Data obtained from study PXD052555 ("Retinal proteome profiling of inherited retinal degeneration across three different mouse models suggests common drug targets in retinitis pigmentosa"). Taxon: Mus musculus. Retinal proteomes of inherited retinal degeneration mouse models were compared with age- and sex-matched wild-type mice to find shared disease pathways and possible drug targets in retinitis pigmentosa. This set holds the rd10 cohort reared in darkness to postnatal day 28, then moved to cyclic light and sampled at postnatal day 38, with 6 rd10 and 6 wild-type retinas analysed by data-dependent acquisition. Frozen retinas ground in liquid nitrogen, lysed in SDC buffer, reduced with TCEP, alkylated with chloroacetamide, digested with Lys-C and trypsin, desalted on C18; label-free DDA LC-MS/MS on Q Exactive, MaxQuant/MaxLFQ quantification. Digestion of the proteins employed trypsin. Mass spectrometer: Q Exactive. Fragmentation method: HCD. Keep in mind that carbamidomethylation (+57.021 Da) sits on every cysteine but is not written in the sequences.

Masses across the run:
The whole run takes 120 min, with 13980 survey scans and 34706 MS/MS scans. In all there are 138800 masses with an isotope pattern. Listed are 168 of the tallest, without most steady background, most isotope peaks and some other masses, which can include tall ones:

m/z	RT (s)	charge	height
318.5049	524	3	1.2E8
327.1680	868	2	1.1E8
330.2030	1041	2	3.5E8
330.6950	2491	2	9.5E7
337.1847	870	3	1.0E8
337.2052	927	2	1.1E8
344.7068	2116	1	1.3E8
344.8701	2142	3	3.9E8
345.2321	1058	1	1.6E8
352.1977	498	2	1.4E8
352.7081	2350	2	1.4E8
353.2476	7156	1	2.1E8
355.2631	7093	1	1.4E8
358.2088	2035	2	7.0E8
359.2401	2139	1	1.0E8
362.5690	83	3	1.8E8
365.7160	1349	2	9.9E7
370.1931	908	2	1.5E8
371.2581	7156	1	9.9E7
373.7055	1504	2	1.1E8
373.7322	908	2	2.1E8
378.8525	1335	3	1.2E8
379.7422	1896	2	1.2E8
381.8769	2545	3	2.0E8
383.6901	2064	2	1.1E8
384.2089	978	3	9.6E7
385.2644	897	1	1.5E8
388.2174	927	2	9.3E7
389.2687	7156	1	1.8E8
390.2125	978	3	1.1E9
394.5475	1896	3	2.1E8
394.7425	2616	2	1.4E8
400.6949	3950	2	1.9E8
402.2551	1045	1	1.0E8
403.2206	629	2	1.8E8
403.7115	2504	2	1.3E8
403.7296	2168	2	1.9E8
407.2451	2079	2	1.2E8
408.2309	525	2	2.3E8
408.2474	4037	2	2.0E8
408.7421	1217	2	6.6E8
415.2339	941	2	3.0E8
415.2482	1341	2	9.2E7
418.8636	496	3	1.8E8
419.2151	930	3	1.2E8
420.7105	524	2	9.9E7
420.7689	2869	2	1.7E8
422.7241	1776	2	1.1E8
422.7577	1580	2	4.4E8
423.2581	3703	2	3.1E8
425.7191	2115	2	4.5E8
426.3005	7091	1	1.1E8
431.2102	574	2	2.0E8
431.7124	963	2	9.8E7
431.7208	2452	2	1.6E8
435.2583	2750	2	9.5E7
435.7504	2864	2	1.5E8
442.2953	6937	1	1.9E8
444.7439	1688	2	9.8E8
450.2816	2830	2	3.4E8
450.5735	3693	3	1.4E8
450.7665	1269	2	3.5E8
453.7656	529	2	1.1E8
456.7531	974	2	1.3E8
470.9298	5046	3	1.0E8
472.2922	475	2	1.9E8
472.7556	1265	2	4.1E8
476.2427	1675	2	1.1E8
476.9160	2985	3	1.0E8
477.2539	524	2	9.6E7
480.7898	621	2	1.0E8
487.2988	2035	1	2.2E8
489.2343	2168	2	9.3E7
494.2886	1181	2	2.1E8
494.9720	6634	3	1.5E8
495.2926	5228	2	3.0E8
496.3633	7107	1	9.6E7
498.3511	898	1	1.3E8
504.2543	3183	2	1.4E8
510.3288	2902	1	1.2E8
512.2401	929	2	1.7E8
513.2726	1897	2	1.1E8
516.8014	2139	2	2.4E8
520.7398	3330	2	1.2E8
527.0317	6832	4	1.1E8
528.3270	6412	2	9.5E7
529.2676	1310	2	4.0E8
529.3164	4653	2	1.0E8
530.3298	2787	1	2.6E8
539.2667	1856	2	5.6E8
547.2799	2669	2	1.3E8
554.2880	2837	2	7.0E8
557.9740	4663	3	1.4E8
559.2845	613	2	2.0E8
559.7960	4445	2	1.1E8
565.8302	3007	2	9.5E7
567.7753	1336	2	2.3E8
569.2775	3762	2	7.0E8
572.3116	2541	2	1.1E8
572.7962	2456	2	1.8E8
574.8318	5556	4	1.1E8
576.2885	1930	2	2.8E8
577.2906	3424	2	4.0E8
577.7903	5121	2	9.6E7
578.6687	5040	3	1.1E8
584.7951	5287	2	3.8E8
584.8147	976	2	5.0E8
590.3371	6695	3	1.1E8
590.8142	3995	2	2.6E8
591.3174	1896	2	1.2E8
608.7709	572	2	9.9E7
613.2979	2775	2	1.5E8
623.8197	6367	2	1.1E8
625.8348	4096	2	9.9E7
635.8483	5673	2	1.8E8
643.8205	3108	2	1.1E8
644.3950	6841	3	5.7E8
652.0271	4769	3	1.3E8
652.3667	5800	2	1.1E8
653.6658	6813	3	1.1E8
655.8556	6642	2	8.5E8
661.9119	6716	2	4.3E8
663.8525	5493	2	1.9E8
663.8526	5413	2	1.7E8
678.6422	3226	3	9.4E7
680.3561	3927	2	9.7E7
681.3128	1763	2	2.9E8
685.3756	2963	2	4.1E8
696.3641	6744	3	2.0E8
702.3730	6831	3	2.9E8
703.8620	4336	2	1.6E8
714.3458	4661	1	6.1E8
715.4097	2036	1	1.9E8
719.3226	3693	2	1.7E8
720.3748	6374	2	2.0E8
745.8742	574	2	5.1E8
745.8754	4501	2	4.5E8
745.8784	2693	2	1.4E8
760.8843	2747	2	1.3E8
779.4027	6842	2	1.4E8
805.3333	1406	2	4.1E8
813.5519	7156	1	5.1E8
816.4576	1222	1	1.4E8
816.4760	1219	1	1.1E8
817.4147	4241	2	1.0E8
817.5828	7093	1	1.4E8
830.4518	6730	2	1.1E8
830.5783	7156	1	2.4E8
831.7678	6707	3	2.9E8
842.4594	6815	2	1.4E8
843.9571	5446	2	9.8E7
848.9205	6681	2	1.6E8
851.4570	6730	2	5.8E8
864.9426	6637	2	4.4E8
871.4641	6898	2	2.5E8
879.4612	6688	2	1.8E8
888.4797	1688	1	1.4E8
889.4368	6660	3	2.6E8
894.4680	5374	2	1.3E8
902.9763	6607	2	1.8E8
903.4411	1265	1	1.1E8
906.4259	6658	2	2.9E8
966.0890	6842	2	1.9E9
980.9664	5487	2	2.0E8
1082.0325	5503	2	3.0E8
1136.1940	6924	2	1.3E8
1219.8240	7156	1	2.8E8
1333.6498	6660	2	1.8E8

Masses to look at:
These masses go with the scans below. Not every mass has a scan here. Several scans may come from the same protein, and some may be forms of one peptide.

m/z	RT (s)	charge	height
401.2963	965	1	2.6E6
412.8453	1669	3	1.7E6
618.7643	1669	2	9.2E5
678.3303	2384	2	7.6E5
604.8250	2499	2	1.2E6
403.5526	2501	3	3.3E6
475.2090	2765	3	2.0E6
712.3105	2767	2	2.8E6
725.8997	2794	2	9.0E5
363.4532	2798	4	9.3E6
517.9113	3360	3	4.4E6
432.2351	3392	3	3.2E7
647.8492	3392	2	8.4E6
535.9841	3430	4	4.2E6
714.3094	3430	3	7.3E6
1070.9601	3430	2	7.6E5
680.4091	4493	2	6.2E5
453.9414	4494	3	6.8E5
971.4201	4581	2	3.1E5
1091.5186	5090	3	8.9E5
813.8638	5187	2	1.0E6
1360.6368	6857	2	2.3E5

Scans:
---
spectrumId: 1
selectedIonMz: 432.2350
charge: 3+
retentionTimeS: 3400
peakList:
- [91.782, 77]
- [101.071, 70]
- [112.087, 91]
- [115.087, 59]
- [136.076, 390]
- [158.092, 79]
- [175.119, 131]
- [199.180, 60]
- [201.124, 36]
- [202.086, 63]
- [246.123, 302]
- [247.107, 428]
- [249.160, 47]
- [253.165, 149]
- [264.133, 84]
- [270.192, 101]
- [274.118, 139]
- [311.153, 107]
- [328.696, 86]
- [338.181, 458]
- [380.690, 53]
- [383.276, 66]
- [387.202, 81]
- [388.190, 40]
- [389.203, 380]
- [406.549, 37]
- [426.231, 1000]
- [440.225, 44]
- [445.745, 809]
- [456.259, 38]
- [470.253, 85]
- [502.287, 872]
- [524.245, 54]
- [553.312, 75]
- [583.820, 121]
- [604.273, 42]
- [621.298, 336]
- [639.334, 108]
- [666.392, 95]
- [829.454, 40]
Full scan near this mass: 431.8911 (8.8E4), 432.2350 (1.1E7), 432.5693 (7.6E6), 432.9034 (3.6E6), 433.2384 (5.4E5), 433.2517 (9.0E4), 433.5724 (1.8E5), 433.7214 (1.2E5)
Possible peptides:
1. QYLLRPGEYR [0.99]
What each peak is: precursor-18^3 426.231 | y8^2 502.287 | y7^2 445.745 | y2 338.181 | imm(Y) 136.076 | y6^2 389.203 | y5 621.298 | b2-18 274.118 | y1 175.119 | y9^2 583.820 | y5^2 311.153 | internal-LR 270.192 | imm(R-17) 112.087 | b5-18^2 328.696 | b8-18^2 470.253 | a2 264.133 | b3-18 387.202 | y1-17 158.092 | a1 101.071 | internal-LLR 383.276 | y4 524.245 | y6-17^2 380.690 | internal-RPGE 440.225 | y5-17 604.273 | b3-17 388.190

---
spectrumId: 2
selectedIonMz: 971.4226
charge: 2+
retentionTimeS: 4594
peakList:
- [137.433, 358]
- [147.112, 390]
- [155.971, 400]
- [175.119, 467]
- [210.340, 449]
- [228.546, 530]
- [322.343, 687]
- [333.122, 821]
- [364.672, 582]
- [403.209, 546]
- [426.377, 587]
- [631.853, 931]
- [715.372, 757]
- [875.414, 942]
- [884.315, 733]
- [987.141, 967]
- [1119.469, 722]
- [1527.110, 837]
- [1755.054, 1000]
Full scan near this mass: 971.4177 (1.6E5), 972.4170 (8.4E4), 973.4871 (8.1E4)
Possible peptides:
1. GQM[Oxidation]IEFTEDCPSLQDR [0.90]
What each peak is: b3 333.122 | y6 715.372 | y9 1119.469 | y1 175.119

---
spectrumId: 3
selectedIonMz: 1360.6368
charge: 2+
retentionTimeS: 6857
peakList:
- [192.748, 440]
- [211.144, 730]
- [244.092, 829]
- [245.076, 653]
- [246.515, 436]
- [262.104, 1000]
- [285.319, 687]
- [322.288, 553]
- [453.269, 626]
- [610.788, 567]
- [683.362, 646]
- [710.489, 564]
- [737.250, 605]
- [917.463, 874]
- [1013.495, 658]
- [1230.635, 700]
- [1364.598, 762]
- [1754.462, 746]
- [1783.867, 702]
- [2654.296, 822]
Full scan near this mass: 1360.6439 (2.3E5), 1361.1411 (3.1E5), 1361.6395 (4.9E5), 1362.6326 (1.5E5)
Possible peptides:
1. PLIETEFSALEEPGGESELTESLQD [0.90]
What each peak is: y2 262.104 | b8 917.463 | y2-18 244.092 | b2 211.144 | b11 1230.635 | y2-17 245.076 | b6 683.362 | b4 453.269

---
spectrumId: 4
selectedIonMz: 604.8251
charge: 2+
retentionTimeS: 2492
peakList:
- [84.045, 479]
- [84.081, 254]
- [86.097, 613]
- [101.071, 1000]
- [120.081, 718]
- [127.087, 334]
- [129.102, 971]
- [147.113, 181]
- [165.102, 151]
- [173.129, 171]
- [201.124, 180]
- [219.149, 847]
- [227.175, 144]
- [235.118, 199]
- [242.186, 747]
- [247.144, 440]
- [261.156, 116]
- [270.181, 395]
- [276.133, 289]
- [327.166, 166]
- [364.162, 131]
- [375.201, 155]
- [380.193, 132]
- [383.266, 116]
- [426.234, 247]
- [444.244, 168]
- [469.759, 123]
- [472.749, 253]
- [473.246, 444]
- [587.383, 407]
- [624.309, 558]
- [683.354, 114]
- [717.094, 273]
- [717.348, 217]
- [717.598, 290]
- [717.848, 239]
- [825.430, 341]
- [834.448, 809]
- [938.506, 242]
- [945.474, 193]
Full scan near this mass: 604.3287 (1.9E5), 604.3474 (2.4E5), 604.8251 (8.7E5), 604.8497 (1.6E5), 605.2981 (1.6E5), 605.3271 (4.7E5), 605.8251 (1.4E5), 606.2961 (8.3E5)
Possible peptides:
1. VFQPLPHENK [0.99]
What each peak is: imm(Q) 101.071 | y1-18 129.102 | a2 219.149 | y7 834.448 | imm(F) 120.081 | imm(L/I) 86.097 | y5 624.309 | imm(E-18) 84.045 | y8-17^2 473.246 | b2 247.144 | imm(K-17) 84.081 | y8-18^2 472.749 | y8-17 945.474 | y1 147.113 | b3 375.201 | internal-PHE 364.162 | y2 261.156

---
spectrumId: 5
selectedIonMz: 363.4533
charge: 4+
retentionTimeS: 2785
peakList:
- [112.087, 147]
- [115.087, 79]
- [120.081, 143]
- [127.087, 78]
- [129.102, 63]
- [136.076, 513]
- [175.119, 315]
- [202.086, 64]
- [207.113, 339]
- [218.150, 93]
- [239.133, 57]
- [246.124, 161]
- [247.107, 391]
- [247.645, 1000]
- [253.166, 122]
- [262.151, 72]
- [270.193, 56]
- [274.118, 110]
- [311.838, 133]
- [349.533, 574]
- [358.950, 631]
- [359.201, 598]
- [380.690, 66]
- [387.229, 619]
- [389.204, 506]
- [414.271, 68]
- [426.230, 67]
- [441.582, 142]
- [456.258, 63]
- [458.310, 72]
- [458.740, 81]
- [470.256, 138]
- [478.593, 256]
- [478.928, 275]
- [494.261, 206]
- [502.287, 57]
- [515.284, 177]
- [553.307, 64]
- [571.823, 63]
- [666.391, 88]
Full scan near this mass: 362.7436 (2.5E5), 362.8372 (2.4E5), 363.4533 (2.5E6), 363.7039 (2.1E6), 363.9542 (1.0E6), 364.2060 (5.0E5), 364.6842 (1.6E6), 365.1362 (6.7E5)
Possible peptides:
1. QYLLRPGEYRR [0.99]
What each peak is: y3^2 247.645 | precursor-18^4 358.950 | y9^3 387.229 | precursor-18^4 M+1 359.201 | y8^3 349.533 | imm(Y) 136.076 | y6^2 389.204 | y1 175.119 | y8-17^2 515.284 | imm(R-17) 112.087 | y10^3 441.582 | b8-18^2 470.256 | y7^3 311.838 | b2-18 274.118 | y7-17^2 458.740 | b10^3 426.230 | y6-17^2 380.690 | y9-17^2 571.823 | y3-17^2 239.133 | internal-LR 270.193

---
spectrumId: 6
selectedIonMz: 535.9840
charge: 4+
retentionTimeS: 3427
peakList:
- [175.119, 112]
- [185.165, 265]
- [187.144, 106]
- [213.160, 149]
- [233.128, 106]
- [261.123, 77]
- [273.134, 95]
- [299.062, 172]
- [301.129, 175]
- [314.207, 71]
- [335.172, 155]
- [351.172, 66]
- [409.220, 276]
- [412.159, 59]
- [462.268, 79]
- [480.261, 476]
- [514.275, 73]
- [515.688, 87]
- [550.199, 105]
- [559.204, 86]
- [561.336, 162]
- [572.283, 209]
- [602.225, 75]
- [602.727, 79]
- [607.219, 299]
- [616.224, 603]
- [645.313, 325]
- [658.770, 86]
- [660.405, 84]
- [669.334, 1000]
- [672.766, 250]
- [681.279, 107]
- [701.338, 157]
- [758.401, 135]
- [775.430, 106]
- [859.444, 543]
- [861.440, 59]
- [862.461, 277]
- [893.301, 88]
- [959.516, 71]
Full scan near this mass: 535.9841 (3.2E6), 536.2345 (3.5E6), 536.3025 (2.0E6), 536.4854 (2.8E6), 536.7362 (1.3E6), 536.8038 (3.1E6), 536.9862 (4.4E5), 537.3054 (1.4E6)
Possible peptides:
1. HYECSTDHSNLQPYFSR [0.99]
What each peak is: y5 669.334 | b10^2 616.224 | b10-18^2 607.219 | y3 409.220 | b11^2 672.766 | y4 572.283 | b2 301.129 | y5^2 335.172 | y1 175.119 | internal-PY-28 233.128 | b9-18^2 550.199 | a2 273.134 | b7 893.301 | b8^2 515.688 | b9^2 559.204 | internal-PY 261.123 | b3-18 412.159
Further peaks fit a co-eluting peptide: VITIMQNPR/2 at m/z 536.30, with b2 213.160 | b3 314.207 | y4 514.275 | y5 645.313 | y6 758.401 | y7 859.444

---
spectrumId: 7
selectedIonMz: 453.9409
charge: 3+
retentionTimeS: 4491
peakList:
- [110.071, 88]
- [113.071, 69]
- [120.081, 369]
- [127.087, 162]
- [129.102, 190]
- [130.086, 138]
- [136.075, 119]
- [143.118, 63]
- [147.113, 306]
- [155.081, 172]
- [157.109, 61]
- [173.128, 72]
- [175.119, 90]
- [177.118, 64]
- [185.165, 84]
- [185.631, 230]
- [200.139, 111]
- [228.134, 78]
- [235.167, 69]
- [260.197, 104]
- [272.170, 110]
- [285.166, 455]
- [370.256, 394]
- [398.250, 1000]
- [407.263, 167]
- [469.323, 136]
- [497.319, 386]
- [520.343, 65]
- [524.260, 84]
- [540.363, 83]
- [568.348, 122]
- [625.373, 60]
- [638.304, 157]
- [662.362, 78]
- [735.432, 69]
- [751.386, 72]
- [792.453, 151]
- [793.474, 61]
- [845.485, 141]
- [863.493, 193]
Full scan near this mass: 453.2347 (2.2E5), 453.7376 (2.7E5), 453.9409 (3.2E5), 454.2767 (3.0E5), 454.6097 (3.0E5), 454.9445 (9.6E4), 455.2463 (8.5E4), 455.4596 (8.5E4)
Possible peptides:
1. RQIVAGTNLFIK [0.99]
What each peak is: b3 398.250 | b2 285.166 | a3 370.256 | b4 497.319 | imm(F) 120.081 | y1 147.113 | y8 863.493 | y1-18 129.102 | y3 407.263 | y7 792.453 | y8-18 845.485 | y1-17 130.086 | a4 469.323 | b5 568.348 | internal-NL-28 200.139 | y2 260.197 | internal-NL 228.134 | y6 735.432 | y4 520.343 | b6 625.373

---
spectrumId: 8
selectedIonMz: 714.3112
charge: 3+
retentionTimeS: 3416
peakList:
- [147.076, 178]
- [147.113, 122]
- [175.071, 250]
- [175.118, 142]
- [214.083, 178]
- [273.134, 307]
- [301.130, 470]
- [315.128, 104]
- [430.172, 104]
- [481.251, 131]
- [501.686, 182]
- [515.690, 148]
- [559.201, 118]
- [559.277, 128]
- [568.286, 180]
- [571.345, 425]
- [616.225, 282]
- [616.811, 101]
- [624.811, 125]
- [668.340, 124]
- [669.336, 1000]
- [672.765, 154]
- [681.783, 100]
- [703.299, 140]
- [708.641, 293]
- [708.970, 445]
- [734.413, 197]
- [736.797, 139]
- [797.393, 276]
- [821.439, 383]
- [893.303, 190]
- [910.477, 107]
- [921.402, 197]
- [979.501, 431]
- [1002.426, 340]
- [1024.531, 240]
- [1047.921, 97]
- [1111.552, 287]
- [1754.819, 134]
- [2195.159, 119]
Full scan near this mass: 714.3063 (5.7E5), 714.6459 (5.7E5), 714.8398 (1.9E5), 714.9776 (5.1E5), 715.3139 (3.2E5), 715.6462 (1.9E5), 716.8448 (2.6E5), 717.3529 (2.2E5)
Same neutral mass as scan 6, in a different charge state and at about the same time. Recurring here: scan 6's b2, b7, b8^2, b9^2, b10^2, b11^2, y1 and y5.
Possible peptides:
1. HYECSTDHSNLQPYFSR [0.99]
What each peak is: y5 669.336 | b2 301.130 | precursor-17^3 M+1 708.970 | y16^2 1002.426 | a2 273.134 | precursor-17^3 708.641 | y9 1111.552 | b10^2 616.225 | y6 797.393 | y8 1024.531 | b7 893.303 | b11^2 672.765 | b8^2 515.690 | y1 175.118 | b12^2 736.797 | y10^2 624.811 | b9^2 559.201 | y7 910.477 | b3 430.172

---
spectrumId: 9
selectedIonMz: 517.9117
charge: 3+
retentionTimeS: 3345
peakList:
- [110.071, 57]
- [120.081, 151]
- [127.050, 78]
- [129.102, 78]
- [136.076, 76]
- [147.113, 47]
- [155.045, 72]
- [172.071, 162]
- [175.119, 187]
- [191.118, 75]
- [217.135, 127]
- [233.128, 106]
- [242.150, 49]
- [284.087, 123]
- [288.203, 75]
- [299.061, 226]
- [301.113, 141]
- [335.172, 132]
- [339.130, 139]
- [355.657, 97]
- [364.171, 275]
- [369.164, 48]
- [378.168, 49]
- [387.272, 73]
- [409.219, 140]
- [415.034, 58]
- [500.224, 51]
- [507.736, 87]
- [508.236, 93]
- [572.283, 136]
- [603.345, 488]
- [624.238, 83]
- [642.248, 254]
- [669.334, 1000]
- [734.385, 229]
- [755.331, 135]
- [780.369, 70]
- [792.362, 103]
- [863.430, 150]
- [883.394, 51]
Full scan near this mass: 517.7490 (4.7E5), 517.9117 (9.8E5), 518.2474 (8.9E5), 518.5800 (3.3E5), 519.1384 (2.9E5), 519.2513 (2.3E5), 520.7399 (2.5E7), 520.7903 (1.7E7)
Compared with scan 6, the neutral mass is about 589.19 Da lighter. Shared peaks include that scan's y1, y3, y4, y5 and y5^2. Moved by the same mass, divided by the ion's charge: scan 6's b11^2 to 378.168 (b7^2 here).
Possible peptides:
1. STDHSNLQPYFSR [0.99]
What each peak is: y5 669.334 | b6 642.248 | y1 175.119 | imm(F) 120.081 | y3 409.219 | y4 572.283 | b7 755.331 | y5^2 335.172 | b6-18 624.238 | imm(Y) 136.076 | y6-17 780.369 | imm(H) 110.071 | b8 883.394 | b7^2 378.168 | internal-LQ 242.150 | b7-18^2 369.164

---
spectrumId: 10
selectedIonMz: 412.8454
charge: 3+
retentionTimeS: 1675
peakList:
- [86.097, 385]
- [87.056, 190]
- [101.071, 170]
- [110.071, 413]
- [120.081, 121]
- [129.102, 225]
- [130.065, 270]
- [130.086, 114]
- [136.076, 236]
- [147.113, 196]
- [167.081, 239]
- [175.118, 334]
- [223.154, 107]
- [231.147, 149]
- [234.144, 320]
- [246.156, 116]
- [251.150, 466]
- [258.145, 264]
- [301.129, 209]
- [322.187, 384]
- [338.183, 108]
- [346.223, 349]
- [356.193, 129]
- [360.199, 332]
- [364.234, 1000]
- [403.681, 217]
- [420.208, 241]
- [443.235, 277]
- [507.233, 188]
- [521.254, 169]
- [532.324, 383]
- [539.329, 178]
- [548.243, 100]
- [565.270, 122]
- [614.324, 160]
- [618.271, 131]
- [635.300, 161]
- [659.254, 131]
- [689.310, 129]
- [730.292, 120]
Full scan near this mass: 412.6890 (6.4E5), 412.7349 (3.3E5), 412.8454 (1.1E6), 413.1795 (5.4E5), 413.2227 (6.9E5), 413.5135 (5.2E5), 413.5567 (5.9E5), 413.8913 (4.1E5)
Possible peptides:
1. YHDWGAM[Oxidation]NAR [0.99]
What each peak is: imm(H) 110.071 | y1 175.118 | y3 360.199 | y4-64 443.235 | imm(Y) 136.076 | b2 301.129 | imm(N) 87.056 | y4 507.233 | b5 659.254 | y6-17 618.271 | b6 730.292 | y2 246.156
Further peaks fit a co-eluting peptide: HLIPAANTGESK/3 at m/z 413.22, with y1 147.113 | y2 234.144 | b2 251.150 | b3 364.234 | y4 420.208 | y5 521.254 | b5 532.324 | y6 635.300

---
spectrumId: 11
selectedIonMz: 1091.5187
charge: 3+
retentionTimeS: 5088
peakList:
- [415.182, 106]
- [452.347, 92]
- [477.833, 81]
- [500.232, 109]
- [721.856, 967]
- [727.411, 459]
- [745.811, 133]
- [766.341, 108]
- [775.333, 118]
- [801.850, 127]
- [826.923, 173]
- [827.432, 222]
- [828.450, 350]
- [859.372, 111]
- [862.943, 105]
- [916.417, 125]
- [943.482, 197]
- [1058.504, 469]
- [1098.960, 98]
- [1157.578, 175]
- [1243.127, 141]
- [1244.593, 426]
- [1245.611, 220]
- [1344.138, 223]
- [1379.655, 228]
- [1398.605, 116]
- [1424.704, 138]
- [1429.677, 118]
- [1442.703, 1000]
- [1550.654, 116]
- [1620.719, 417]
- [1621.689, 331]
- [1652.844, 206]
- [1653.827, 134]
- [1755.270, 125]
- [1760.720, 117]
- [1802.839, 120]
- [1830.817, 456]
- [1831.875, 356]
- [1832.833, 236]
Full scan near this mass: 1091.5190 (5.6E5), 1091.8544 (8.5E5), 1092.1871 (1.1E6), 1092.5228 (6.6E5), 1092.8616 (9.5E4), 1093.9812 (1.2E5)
Possible peptides:
1. LDGETASDSESRAETAPLPTSVDDTPEVLNR [0.90]
What each peak is: y13 1442.703 | y13^2 721.856 | y9 1058.504 | y6 727.411 | b18 1830.817 | y11 1244.593 | b16 1620.719 | y7 828.450 | y15^2 M+1 827.432 | y15 1652.844 | y8 943.482 | y10 1157.578 | y15^2 826.923 | y13-18 1424.704 | b16-18^2 801.850 | a18 1802.839 | b15^2 775.333 | y27^2 1429.677 | b17^2 859.372 | internal-PTSVD 500.232 | b4 415.182

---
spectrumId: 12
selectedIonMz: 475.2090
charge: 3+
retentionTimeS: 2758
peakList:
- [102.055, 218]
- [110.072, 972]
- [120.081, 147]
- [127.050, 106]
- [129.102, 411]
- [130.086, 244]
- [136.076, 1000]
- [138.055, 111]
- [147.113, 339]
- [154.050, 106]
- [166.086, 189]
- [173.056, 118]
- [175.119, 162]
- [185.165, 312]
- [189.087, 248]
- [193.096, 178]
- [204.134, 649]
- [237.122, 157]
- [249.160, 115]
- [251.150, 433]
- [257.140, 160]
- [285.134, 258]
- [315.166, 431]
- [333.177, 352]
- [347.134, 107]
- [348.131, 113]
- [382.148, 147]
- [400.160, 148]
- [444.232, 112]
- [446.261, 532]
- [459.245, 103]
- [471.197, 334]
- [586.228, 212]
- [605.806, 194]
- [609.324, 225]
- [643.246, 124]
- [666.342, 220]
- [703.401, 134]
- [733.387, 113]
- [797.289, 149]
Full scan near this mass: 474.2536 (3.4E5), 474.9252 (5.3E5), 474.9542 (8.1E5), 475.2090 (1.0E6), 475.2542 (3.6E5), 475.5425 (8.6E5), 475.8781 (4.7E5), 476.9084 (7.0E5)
Possible peptides:
1. HFDADGN[Deamidated]GYIEGK [0.99]
What each peak is: imm(Y) 136.076 | imm(H) 110.072 | y2 204.134 | y4 446.261 | y3-18 315.166 | y1-18 129.102 | y3 333.177 | y1 147.113 | b4 471.197 | b2 285.134 | y1-17 130.086 | y5 609.324 | y6 666.342 | imm(E) 102.055 | b5 586.228 | a2 257.140 | b8-18 797.289 | b3 400.160 | imm(F) 120.081 | b3-18 382.148 | b6 643.246 | internal-DG 173.056

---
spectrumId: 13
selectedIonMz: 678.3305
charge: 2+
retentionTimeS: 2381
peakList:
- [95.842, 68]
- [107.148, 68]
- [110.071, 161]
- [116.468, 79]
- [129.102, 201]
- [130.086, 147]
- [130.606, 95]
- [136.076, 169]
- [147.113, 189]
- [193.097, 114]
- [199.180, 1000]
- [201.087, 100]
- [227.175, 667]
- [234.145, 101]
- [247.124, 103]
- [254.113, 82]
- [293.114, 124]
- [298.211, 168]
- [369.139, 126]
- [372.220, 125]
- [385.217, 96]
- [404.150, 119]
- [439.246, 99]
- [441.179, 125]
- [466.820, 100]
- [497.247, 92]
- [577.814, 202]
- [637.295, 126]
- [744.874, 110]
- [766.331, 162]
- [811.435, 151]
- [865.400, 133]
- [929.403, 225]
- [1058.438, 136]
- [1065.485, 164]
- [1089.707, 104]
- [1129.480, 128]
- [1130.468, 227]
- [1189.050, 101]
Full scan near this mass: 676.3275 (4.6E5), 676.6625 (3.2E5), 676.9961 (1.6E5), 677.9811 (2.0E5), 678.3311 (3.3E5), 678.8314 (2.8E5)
Possible peptides:
1. ILAEYESM[Oxidation]QQK [0.99]
What each peak is: a2 199.180 | b2 227.175 | y7 929.403 | y1-18 129.102 | y1 147.113 | imm(Y) 136.076 | b3 298.211 | y9-64 1065.485 | y6 766.331 | y1-17 130.086 | y8 1058.438 | y7-64 865.400 | y9 1129.480 | y5 637.295 | internal-EY 293.114 | internal-AE 201.087 | y3-18 385.217

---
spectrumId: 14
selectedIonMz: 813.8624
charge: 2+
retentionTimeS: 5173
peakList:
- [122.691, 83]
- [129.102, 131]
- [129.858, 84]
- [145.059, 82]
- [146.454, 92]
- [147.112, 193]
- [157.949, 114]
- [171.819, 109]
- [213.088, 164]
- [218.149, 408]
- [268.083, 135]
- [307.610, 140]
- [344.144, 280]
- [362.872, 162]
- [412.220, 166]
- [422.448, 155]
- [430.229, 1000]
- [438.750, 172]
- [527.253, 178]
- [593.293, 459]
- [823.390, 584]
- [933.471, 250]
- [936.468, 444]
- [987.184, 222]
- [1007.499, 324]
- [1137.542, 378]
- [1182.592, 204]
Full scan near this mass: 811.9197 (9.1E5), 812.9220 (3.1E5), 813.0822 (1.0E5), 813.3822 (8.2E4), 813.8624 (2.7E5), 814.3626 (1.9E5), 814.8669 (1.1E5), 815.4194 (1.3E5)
Possible peptides:
1. DDLM[Oxidation]EALTEYPDAK [0.99]
What each peak is: y4 430.229 | y7 823.390 | y5 593.293 | y8 936.468 | y2 218.149 | y9 1007.499 | b3 344.144 | y1 147.112 | y4-18 412.220 | internal-PD 213.088 | y1-18 129.102

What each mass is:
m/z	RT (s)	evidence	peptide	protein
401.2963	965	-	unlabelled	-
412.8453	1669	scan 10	YHDWGAM[Oxidation]NAR	Crygd (or a close relative)
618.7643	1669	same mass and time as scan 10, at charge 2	YHDWGAM[Oxidation]NAR	Crygd (or a close relative)
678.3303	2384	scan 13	ILAEYESM[Oxidation]QQK	Cnga1
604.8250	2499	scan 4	VFQPLPHENK	Cstb
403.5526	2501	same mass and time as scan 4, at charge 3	VFQPLPHENK	Cstb
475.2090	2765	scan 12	HFDADGN[Deamidated]GYIEGK	Calb2
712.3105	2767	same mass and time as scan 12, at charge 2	HFDADGN[Deamidated]GYIEGK	Calb2
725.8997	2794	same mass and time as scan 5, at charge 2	QYLLRPGEYRR	Crygd (or a close relative)
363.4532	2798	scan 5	QYLLRPGEYRR	Crygd (or a close relative)
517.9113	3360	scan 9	STDHSNLQPYFSR	Crygd (or a close relative)
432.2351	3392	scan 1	QYLLRPGEYR	Crygd (or a close relative)
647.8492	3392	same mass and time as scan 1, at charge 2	QYLLRPGEYR	Crygd (or a close relative)
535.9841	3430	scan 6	HYECSTDHSNLQPYFSR	Crygd (or a close relative)
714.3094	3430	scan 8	HYECSTDHSNLQPYFSR	Crygd (or a close relative)
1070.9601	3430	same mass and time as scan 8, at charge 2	HYECSTDHSNLQPYFSR	Crygd (or a close relative)
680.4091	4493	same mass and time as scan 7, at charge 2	RQIVAGTNLFIK	Cstb
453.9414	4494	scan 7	RQIVAGTNLFIK	Cstb
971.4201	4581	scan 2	GQM[Oxidation]IEFTEDCPSLQDR	Crygd
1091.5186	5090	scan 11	LDGETASDSESRAETAPLPTSVDDTPEVLNR	Cds2
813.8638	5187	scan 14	DDLM[Oxidation]EALTEYPDAK	Cnga1 (or a close relative)
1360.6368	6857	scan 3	PLIETEFSALEEPGGESELTESLQD	Cnga1

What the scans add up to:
- Scans 1, 2, 5, 6, 8, 9 and 10: 6 peptides of Gamma-crystallin D (Crygd, P04342). These scans cover residues 16-32, 100-115 and 143-163 of its 174 residues. 5 of the peptides could also come from a close relative.
- Scans 3, 13 and 14: 3 peptides of Cyclic nucleotide-gated channel alpha-1 (Cnga1, P29974). These scans cover residues 571-584, 636-646 and 660-684 of its 684 residues. 1 of the peptides could also come from a close relative.
- Scans 4 and 7: 2 peptides of Cystatin-B (Cstb, Q62426). These scans cover residues 45-56 and 69-78 of its 98 residues.